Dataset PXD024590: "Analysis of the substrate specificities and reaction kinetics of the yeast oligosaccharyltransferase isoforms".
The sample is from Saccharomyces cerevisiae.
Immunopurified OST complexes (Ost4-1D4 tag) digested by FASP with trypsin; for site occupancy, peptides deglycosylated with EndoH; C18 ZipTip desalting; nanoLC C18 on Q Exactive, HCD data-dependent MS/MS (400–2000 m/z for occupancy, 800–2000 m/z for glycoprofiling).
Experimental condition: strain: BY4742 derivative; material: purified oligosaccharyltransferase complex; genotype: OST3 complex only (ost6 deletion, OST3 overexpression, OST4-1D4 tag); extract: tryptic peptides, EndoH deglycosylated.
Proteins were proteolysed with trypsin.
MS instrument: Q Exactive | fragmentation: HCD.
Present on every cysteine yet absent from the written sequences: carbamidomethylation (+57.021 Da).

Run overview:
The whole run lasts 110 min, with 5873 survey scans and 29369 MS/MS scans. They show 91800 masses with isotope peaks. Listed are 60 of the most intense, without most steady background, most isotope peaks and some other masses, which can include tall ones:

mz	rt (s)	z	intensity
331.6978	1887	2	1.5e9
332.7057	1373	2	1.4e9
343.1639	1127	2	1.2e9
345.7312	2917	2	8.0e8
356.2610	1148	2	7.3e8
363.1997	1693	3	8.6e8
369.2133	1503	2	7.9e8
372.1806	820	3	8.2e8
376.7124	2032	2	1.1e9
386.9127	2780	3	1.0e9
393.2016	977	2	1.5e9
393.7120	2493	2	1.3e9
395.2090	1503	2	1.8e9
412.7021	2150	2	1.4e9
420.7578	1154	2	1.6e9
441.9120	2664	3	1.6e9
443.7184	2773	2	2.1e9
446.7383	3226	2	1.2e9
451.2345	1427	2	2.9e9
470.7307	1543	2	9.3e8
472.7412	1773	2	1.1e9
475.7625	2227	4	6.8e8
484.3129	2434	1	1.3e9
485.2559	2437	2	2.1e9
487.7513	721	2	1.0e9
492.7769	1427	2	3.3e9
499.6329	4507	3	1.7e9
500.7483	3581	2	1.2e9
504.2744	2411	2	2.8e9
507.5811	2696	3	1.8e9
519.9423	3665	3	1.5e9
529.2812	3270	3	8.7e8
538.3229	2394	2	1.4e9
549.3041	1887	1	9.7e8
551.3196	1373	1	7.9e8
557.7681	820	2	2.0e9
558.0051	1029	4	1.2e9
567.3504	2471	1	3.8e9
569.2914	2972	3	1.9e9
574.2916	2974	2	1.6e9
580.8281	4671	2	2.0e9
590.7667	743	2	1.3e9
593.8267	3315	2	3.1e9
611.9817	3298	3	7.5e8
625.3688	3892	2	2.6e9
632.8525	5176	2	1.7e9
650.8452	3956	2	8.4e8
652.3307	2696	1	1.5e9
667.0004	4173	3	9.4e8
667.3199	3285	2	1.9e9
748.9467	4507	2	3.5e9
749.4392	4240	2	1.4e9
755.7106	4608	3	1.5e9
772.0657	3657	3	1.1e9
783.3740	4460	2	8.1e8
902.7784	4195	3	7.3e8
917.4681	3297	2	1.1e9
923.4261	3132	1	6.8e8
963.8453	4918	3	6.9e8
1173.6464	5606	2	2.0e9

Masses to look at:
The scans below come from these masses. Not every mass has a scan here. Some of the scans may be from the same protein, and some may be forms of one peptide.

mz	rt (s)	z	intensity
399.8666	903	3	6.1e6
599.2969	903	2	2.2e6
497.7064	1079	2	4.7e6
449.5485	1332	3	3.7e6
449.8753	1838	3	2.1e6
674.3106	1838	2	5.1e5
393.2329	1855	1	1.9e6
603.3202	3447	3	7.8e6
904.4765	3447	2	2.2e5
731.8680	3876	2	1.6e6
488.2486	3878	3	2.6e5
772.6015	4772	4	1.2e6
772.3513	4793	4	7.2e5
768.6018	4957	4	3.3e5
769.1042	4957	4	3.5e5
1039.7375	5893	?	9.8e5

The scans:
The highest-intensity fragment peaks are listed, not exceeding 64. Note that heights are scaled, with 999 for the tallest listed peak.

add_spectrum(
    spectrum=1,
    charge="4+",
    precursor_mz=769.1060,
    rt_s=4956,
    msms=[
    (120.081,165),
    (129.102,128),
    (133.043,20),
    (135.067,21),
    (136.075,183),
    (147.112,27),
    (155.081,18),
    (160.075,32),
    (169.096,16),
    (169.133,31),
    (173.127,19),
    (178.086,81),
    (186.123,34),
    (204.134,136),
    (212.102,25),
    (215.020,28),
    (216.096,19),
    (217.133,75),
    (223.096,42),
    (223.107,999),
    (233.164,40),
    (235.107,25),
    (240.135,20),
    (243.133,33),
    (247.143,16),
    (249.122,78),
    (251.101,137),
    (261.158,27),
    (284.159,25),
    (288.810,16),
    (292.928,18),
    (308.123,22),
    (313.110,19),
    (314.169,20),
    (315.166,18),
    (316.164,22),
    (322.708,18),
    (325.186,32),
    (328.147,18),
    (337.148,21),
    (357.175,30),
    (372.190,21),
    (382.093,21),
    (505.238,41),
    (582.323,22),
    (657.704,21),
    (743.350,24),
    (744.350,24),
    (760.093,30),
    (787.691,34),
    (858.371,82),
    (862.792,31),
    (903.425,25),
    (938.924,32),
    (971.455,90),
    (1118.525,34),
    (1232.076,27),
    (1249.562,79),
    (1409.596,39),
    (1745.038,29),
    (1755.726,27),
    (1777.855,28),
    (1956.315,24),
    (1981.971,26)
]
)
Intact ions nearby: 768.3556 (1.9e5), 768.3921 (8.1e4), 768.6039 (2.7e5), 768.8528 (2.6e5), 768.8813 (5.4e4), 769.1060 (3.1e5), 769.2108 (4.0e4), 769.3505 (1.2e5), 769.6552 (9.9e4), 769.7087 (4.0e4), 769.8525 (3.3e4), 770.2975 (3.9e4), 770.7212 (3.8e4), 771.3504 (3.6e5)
Potential peptides: {"SYGGPFTNNEKPVQAACMFLDTHWDGK via the M+3 peak": 0.85}
Labelled peaks:
* 120.081 = imm. F
* 129.102 = y1-H2O
* 133.043 = imm. C(cam)
* 136.075 = imm. Y
* 147.112 = y1
* 155.081 = int(GP)
* 186.123 = y2-H2O
* 204.134 = y2
* 212.102 = int(GGP)
* 216.096 = int(TN)
* 223.107 = a2
* 233.164 = int(FL-CO)
* 249.122 = int(FT)
* 251.101 = b2
* 261.158 = int(FL)
* 308.123 = b3
* 325.186 = int(PVQ)
* 505.238 = y4
* 743.350 = y6
* 744.350 = y6 isotope
* 787.691 = y20³⁺
* 858.371 = y7
* 971.455 = y8
* 1118.525 = y9
* 1249.562 = y10
* 1409.596 = y11

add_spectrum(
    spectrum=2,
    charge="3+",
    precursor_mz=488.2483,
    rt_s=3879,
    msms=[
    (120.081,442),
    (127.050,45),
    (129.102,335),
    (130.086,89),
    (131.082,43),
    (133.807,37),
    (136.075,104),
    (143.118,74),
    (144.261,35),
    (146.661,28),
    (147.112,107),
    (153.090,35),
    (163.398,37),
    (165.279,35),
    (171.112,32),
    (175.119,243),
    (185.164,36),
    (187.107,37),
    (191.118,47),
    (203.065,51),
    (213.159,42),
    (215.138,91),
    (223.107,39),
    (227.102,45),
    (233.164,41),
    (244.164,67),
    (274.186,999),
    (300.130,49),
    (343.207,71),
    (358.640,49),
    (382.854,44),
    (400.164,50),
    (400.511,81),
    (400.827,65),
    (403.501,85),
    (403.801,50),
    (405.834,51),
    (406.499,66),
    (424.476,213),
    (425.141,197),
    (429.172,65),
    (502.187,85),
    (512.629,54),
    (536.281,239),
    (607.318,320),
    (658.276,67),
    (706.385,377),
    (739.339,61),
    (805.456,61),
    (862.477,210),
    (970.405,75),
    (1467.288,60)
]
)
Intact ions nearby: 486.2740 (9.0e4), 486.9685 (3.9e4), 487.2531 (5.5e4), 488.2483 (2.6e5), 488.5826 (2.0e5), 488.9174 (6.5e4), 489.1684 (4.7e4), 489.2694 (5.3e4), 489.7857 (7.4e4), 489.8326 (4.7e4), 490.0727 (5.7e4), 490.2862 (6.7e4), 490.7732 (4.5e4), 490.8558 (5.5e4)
Potential peptides: {"SDGGNAVGVVAFDVR": 0.99}
Labelled peaks:
* 120.081 = imm. F
* 143.118 = int(AV-CO)
* 171.112 = int(AV)
* 175.119 = y1
* 203.065 = b2
* 274.186 = y2
* 300.130 = int(GGNA)
* 502.187 = b6
* 536.281 = y4
* 607.318 = y5
* 658.276 = b8
* 706.385 = y6
* 739.339 = b9-H2O
* 805.456 = y7
* 862.477 = y8

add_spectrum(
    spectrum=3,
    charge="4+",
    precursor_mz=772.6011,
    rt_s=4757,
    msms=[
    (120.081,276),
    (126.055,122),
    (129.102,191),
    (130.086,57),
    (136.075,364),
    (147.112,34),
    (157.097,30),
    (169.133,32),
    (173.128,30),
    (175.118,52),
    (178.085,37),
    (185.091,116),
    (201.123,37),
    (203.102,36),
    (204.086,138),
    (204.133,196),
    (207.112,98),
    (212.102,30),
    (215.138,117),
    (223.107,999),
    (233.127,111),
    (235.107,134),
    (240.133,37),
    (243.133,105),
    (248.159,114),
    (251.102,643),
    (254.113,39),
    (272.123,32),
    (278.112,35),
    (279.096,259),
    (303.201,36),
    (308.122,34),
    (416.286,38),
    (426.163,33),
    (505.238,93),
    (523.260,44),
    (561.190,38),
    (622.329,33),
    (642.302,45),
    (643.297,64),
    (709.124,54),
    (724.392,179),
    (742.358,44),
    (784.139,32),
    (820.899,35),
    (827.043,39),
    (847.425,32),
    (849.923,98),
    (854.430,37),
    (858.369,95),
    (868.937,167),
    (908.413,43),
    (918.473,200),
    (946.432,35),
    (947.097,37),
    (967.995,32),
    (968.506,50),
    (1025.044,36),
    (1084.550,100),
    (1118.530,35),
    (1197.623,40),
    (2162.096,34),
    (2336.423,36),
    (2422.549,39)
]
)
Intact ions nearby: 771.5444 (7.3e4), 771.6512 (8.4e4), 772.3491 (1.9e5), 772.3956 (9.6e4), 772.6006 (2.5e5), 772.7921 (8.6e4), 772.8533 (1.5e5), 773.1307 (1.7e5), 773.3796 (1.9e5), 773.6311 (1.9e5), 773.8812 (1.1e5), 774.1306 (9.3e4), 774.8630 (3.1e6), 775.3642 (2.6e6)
Potential peptides: {"SYGGPFTNNEKPVQAACM[Oxidation]FLDTHWDGK via the M+1 peak": 0.85}
Labelled peaks:
* 120.081 = imm. F
* 129.102 = y1-H2O
* 130.086 = y1-NH3
* 136.075 = imm. Y
* 147.112 = y1
* 204.133 = y2
* 212.102 = int(GGP)
* 223.107 = a2
* 251.102 = b2
* 278.112 = int(YGG)
* 308.122 = b3
* 505.238 = y4
* 642.302 = y5
* 858.369 = y7
* 946.432 = y16²⁺
* 1118.530 = y9

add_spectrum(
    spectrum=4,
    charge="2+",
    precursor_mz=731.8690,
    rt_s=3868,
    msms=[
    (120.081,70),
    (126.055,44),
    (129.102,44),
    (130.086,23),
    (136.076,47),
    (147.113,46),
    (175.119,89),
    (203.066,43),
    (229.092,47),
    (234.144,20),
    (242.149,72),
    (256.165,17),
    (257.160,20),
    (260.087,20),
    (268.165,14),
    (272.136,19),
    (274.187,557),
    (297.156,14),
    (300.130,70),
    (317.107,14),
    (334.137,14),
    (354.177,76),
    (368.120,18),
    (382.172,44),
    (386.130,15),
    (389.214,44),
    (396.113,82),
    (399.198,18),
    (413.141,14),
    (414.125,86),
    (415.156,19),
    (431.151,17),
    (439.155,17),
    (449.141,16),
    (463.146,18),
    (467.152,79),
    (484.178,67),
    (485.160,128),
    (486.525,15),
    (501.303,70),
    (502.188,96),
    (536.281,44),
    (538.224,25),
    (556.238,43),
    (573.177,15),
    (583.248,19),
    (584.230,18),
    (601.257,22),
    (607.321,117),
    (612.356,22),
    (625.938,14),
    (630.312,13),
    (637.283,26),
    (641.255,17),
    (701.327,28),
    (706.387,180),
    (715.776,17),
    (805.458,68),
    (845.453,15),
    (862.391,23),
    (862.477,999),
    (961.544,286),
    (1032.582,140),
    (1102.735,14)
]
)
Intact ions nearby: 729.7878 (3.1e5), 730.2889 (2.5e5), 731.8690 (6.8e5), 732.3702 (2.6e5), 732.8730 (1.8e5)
Same neutral mass as scan 2, in a different charge state and at about the same time. Shared peaks include scan 2's b6, y1, y2, y4, y5, y6, y7 and y8.
Potential peptides: {"SDGGNAVGVVAFDVR": 0.99}
Labelled peaks:
* 120.081 = imm. F
* 175.119 = y1
* 203.066 = b2
* 229.092 = int(GGN)
* 256.165 = int(VGV)
* 257.160 = y2-NH3
* 260.087 = b3
* 274.187 = y2
* 300.130 = int(GGNA)
* 317.107 = b4
* 334.137 = int(AFD)
* 389.214 = y3
* 413.141 = b5-H2O
* 414.125 = b5-NH3
* 431.151 = b5
* 484.178 = b6-H2O
* 485.160 = b6-NH3
* 502.188 = b6
* 536.281 = y4
* 583.248 = b7-H2O
* 584.230 = b7-NH3
* 601.257 = b7
* 607.321 = y5
* 641.255 = b8-NH3
* 706.387 = y6
* 805.458 = y7
* 845.453 = y8-NH3
* 862.477 = y8
* 961.544 = y9
* 1032.582 = y10

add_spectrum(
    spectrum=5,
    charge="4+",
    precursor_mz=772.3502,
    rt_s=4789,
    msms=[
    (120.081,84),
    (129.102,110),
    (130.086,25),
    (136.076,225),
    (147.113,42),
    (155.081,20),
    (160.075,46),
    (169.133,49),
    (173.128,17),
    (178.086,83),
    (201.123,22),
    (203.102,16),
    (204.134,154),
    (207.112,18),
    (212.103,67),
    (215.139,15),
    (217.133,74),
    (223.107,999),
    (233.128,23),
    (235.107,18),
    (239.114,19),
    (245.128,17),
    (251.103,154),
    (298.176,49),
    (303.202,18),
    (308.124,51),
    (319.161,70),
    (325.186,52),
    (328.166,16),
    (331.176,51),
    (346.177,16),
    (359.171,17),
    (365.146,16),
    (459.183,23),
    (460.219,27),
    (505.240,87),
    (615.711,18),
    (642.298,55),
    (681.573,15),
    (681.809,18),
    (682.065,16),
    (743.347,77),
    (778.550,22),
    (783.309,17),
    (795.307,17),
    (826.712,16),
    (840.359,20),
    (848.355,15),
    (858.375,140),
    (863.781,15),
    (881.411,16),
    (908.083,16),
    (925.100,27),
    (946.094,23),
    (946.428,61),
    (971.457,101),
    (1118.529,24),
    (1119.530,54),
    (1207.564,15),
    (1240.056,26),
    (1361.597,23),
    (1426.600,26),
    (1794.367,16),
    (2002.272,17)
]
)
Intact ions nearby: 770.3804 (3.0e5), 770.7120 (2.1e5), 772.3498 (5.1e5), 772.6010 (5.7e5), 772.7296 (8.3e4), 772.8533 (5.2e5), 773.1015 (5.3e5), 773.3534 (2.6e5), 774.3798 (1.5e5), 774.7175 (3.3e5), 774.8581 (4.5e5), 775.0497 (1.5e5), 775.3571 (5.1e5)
Potential peptides: {"SYGGPFTNNEKPVQAACM[Oxidation]FLDTHWDGK": 0.99}
Labelled peaks:
* 120.081 = imm. F
* 129.102 = y1-H2O
* 130.086 = y1-NH3
* 136.076 = imm. Y
* 147.113 = y1
* 155.081 = int(GP)
* 204.134 = y2
* 212.103 = int(GGP)
* 217.133 = int(PF-CO)
* 223.107 = a2
* 239.114 = int(TH)
* 245.128 = int(PF)
* 251.103 = b2
* 308.124 = b3
* 319.161 = y3
* 325.186 = int(PVQ)
* 328.166 = int(PFT-H2O)
* 346.177 = int(PFT)
* 359.171 = int(GGPF)
* 365.146 = b4
* 459.183 = int(TNNE)
* 460.219 = int(PFTN)
* 505.240 = y4
* 642.298 = y5
* 743.347 = y6
* 826.712 = y21³⁺
* 840.359 = y7-H2O
* 858.375 = y7
* 908.083 = y23³⁺
* 946.094 = y25³⁺
* 946.428 = y16²⁺
* 971.457 = y8
* 1118.529 = y9
* 1361.597 = y11-CH4SO

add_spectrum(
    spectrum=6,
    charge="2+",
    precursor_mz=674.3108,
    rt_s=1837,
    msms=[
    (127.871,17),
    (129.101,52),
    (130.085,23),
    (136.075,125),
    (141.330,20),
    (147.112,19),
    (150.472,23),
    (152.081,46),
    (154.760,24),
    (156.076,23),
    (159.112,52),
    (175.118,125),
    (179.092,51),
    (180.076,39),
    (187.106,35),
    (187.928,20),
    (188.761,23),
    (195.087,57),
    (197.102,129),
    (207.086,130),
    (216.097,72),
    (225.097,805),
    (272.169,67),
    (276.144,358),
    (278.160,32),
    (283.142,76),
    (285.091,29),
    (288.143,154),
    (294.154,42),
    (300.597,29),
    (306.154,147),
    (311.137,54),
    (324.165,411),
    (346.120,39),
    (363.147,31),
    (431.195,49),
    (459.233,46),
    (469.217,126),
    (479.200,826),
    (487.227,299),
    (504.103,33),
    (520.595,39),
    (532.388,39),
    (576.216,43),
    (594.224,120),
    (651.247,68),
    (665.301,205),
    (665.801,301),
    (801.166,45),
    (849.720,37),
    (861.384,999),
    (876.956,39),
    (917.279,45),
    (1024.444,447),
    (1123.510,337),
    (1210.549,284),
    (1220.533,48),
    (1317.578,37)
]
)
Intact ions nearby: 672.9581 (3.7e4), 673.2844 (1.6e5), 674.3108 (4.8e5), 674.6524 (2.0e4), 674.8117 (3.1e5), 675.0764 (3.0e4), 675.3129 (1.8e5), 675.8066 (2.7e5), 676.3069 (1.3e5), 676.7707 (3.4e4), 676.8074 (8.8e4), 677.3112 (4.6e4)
Potential peptides: {"HSVYPLGN[Deamidated]GSCR": 0.99}
Labelled peaks:
* 136.075 = imm. Y
* 159.112 = int(SV-CO)
* 175.118 = y1
* 187.106 = int(SV)
* 197.102 = a2
* 207.086 = b2-H2O
* 225.097 = b2
* 306.154 = b3-H2O
* 324.165 = b3
* 431.195 = y8²⁺
* 459.233 = a4
* 469.217 = b4-H2O
* 479.200 = y4
* 487.227 = b4
* 576.216 = y5-H2O
* 594.224 = y5
* 651.247 = y6
* 665.301 = precursor-H2O²⁺
* 665.801 = precursor-H2O²⁺ isotope
* 861.384 = y8
* 1024.444 = y9
* 1123.510 = y10
* 1210.549 = y11

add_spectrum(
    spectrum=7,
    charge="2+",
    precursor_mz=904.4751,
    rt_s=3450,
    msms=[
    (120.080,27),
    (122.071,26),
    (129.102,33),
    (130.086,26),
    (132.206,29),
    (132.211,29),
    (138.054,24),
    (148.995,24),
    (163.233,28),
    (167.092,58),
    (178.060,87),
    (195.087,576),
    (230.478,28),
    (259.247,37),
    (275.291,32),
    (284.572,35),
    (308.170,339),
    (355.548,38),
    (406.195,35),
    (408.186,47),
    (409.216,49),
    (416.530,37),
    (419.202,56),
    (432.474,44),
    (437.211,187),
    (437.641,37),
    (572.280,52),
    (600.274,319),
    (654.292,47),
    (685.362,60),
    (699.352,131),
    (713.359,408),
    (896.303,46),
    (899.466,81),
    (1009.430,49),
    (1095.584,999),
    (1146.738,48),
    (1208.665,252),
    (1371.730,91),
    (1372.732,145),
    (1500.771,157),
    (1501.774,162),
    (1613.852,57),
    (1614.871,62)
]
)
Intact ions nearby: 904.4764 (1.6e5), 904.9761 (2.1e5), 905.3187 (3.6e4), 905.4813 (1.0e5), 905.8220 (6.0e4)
Potential peptides: {"GHIEYLPVSLGGQGPQR": 0.90}
Labelled peaks:
* 167.092 = a2
* 195.087 = b2
* 308.170 = b3
* 406.195 = int(IEY)
* 409.216 = a4
* 419.202 = b4-H2O
* 437.211 = b4
* 572.280 = a5
* 600.274 = b5
* 685.362 = a6
* 699.352 = y7
* 713.359 = b6
* 899.466 = y9
* 1095.584 = y11
* 1208.665 = y12
* 1371.730 = y13
* 1372.732 = y13 isotope
* 1500.771 = y14
* 1501.774 = y14 isotope
* 1613.852 = y15

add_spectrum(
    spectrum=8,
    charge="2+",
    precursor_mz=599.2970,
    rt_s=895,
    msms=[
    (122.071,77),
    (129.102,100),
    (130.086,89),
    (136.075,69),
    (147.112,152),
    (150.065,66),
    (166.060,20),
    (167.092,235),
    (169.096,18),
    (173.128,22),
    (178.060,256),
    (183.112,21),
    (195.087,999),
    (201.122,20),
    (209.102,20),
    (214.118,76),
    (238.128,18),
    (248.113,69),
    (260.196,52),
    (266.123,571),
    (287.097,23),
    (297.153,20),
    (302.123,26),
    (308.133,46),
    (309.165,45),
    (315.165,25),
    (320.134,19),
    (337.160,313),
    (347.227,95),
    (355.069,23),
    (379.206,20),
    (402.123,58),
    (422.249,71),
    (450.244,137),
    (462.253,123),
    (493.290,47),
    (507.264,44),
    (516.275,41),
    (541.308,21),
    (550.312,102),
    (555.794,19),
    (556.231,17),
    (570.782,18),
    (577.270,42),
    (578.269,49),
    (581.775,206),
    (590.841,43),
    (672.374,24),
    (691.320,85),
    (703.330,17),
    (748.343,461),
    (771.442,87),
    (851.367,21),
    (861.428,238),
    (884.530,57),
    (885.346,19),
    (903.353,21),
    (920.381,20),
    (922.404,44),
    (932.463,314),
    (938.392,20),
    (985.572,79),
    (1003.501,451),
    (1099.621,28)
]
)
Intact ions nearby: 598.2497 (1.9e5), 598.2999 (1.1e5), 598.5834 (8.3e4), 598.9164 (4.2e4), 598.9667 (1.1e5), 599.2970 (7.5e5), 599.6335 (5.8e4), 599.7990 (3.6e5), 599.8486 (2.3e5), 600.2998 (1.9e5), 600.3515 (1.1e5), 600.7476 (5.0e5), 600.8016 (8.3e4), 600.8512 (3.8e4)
Potential peptides: {"GHAALGGGDDSIK": 0.99}
Labelled peaks:
* 129.102 = y1-H2O
* 130.086 = y1-NH3
* 147.112 = y1
* 167.092 = a2
* 173.128 = int(SI-CO)
* 183.112 = int(SI-H2O)
* 195.087 = b2
* 201.122 = int(SI)
* 209.102 = int(HA)
* 238.128 = a3
* 248.113 = b3-H2O
* 260.196 = y2
* 266.123 = b3
* 287.097 = int(GGGD)
* 309.165 = a4
* 337.160 = b4
* 347.227 = y3
* 422.249 = a5
* 450.244 = b5
* 462.253 = y4
* 507.264 = b6
* 570.782 = y12²⁺
* 691.320 = y7
* 748.343 = y8
* 851.367 = b10
* 861.428 = y9
* 920.381 = b11-H2O
* 932.463 = y10
* 938.392 = b11
* 1003.501 = y11

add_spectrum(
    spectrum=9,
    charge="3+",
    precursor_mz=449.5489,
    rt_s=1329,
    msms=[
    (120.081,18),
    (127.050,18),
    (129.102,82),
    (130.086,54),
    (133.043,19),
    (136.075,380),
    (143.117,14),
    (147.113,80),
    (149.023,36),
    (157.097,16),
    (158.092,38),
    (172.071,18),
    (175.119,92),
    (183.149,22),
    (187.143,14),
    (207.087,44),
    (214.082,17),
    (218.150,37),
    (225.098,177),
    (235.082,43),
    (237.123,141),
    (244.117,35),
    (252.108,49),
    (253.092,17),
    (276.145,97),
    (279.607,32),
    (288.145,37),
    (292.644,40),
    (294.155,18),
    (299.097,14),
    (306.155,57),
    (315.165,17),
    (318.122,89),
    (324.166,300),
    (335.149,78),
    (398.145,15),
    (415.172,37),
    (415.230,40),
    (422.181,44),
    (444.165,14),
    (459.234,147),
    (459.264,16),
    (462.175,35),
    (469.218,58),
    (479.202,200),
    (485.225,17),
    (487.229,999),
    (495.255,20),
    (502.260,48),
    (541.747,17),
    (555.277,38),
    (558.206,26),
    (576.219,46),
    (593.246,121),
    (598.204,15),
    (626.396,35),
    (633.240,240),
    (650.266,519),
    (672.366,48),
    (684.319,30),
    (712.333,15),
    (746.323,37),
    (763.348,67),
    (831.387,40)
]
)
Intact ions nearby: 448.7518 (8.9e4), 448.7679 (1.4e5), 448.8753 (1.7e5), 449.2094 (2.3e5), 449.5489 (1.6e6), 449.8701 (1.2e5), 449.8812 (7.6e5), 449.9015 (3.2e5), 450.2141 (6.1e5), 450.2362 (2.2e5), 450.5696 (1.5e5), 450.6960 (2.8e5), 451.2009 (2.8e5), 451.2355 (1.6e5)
Relative to scan 6, this peptide measures about 0.98 Da lighter. Recurring here: that scan's b2, b3, b4, y1 and y4. Shifted by that mass: scan 6's y5 to 593.246, y6 to 650.266.
Potential peptides: {"HSVYPLGNGSCR": 0.99}
Labelled peaks:
* 133.043 = imm. C(cam)
* 136.075 = imm. Y
* 158.092 = y1-NH3
* 172.071 = int(GN)
* 175.119 = y1
* 207.087 = b2-H2O
* 225.098 = b2
* 244.117 = b4²⁺
* 292.644 = b5²⁺
* 306.155 = b3-H2O
* 318.122 = y2-NH3
* 324.166 = b3
* 335.149 = y2
* 422.181 = y3
* 459.234 = a4
* 462.175 = y4-NH3
* 469.218 = b4-H2O
* 479.202 = y4
* 487.229 = b4
* 576.219 = y5-NH3
* 593.246 = y5
* 633.240 = y6-NH3
* 650.266 = y6
* 746.323 = y7-NH3
* 763.348 = y7
Further peaks fit a co-eluting peptide: KADPTYGISPNGK [z=3] - y1 147.113, b3 315.165, y4 415.230, y5 502.260, y7 672.366

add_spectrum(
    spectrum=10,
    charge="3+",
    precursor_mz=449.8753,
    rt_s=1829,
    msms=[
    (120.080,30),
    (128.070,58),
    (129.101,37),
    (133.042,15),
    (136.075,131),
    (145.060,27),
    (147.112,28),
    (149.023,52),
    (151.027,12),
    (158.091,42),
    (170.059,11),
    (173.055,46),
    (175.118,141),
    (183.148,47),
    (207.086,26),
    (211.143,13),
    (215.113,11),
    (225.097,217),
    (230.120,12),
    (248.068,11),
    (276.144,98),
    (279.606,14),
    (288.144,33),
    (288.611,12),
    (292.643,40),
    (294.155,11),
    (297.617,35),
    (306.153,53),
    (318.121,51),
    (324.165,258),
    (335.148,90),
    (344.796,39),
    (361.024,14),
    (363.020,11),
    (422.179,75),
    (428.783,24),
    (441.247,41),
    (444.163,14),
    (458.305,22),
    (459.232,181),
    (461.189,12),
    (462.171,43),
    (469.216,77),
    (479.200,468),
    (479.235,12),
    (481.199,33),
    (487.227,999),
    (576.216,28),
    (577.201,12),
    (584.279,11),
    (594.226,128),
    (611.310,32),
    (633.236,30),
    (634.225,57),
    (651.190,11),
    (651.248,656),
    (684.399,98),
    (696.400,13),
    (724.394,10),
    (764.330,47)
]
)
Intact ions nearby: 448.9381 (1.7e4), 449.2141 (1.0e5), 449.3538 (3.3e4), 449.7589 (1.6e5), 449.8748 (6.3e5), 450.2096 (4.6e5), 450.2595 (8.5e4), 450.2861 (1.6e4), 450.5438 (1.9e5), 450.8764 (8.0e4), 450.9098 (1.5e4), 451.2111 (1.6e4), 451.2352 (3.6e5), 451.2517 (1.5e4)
Same neutral mass as scan 6, in a different charge state and at about the same time. Shared peaks include scan 6's b2, b3, b4, y1, y4, y5 and y6.
Potential peptides: {"HSVYPLGN[Deamidated]GSCR": 0.99}
Labelled peaks:
* 133.042 = imm. C(cam)
* 136.075 = imm. Y
* 145.060 = int(GS)
* 158.091 = y1-NH3
* 173.055 = int(GN[Deamidated])
* 175.118 = y1
* 183.148 = int(PL-CO)
* 207.086 = b2-H2O
* 211.143 = int(PL)
* 225.097 = b2
* 248.068 = int(SC)
* 288.611 = y5-H2O²⁺
* 292.643 = b5²⁺
* 297.617 = y5²⁺
* 306.153 = b3-H2O
* 318.121 = y2-NH3
* 324.165 = b3
* 335.148 = y2
* 422.179 = y3
* 459.232 = a4
* 461.189 = y4-H2O
* 462.171 = y4-NH3
* 469.216 = b4-H2O
* 479.200 = y4
* 487.227 = b4
* 576.216 = y5-H2O
* 577.201 = y5-NH3
* 584.279 = b5
* 594.226 = y5
* 633.236 = y6-H2O
* 634.225 = y6-NH3
* 651.248 = y6
* 764.330 = y7

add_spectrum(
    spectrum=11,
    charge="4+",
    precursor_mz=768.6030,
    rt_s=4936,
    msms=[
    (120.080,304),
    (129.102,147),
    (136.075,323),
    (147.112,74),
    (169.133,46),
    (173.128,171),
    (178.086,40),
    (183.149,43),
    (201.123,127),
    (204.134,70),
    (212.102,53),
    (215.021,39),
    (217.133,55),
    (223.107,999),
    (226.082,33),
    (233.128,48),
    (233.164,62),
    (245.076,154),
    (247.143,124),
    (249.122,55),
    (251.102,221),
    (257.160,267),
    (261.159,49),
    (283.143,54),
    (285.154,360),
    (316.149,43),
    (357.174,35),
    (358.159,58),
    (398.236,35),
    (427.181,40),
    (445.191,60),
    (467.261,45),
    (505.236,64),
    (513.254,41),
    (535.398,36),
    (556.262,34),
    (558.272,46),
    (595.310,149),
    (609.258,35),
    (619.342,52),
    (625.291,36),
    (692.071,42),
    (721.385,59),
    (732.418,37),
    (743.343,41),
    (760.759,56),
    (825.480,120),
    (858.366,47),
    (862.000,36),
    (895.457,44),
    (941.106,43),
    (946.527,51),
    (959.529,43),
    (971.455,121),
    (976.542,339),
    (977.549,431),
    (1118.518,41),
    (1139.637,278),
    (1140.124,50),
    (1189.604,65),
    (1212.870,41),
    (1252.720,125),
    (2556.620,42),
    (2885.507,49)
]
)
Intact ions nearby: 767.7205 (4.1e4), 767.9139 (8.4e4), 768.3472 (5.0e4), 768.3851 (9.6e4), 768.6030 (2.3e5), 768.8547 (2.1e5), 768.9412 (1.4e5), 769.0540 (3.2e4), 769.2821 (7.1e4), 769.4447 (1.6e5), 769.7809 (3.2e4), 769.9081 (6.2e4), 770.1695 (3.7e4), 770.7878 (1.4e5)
Potential peptides: {"SYGGPFTNNEKPVQAACMFLDTHWDGK via the M+1 peak": 0.85}
Labelled peaks:
* 120.080 = imm. F
* 129.102 = y1-H2O
* 136.075 = imm. Y
* 147.112 = y1
* 204.134 = y2
* 212.102 = int(GGP)
* 223.107 = a2
* 251.102 = b2
* 467.261 = int(PVQAA)
* 505.236 = y4
* 609.258 = b6
* 625.291 = y10²⁺
* 743.343 = y6
* 858.366 = y7
* 971.455 = y8
* 1118.518 = y9

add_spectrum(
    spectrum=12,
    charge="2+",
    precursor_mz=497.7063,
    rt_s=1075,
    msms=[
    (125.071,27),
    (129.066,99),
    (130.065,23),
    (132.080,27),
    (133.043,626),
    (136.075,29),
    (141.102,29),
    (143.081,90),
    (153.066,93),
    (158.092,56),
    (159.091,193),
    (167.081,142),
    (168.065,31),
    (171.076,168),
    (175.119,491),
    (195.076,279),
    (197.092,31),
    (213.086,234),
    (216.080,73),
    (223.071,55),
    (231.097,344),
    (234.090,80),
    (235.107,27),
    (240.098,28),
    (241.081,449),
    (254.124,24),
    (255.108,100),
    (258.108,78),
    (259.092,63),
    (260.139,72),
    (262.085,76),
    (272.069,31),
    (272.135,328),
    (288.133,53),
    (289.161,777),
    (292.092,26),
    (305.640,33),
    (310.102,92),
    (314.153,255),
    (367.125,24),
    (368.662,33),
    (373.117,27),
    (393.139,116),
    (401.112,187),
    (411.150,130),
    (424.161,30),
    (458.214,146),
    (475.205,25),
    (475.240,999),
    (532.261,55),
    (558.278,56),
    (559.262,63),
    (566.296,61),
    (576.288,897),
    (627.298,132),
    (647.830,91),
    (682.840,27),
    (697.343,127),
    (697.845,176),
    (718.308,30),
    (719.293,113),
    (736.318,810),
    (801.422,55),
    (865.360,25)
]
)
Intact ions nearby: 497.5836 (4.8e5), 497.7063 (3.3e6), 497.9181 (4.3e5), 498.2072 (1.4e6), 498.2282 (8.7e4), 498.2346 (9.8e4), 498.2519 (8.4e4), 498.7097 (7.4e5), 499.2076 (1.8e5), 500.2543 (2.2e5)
Potential peptides: {"EECTWNR": 0.99}
Labelled peaks:
* 133.043 = imm. C(cam)
* 158.092 = y1-NH3
* 159.091 = imm. W
* 175.119 = y1
* 231.097 = a2
* 234.090 = int(CT-CO)
* 241.081 = b2-H2O
* 259.092 = b2
* 260.139 = int(TW-CO)
* 262.085 = int(CT)
* 272.135 = y2-NH3
* 288.133 = int(TW)
* 289.161 = y2
* 368.662 = y5²⁺
* 401.112 = b3-H2O
* 458.214 = y3-NH3
* 475.240 = y3
* 558.278 = y4-H2O
* 559.262 = y4-NH3
* 576.288 = y4
* 718.308 = y5-H2O
* 719.293 = y5-NH3
* 736.318 = y5
* 865.360 = y6

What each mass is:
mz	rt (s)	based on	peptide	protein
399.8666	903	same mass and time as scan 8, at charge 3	GHAALGGGDDSIK	YIL108W
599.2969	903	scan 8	GHAALGGGDDSIK	YIL108W
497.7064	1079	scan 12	EECTWNR	YIL108W
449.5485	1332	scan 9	HSVYPLGNGSCR	YIL108W
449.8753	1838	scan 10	HSVYPLGN[Deamidated]GSCR	YIL108W
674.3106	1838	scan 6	HSVYPLGN[Deamidated]GSCR	YIL108W
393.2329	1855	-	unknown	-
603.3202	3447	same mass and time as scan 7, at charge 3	GHIEYLPVSLGGQGPQR	YIL108W
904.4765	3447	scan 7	GHIEYLPVSLGGQGPQR	YIL108W
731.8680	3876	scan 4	SDGGNAVGVVAFDVR	YIL108W
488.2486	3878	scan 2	SDGGNAVGVVAFDVR	YIL108W
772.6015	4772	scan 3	SYGGPFTNNEKPVQAACM[Oxidation]FLDTHWDGK via the M+1 peak	YIL108W
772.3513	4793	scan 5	SYGGPFTNNEKPVQAACM[Oxidation]FLDTHWDGK	YIL108W
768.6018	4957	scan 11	SYGGPFTNNEKPVQAACMFLDTHWDGK via the M+1 peak	YIL108W
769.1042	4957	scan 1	SYGGPFTNNEKPVQAACMFLDTHWDGK via the M+3 peak	YIL108W
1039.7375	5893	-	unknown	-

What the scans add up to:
- Scans 1, 2, 3, 4, 5, 6, 7, 8, 9, 10, 11 and 12: 6 peptides of Putative zinc metalloproteinase YIL108W (YIL108W, P40483). These scans cover residues 219-245, 249-261, 368-374, 411-422, 442-458 and 531-545 of its 696 residues.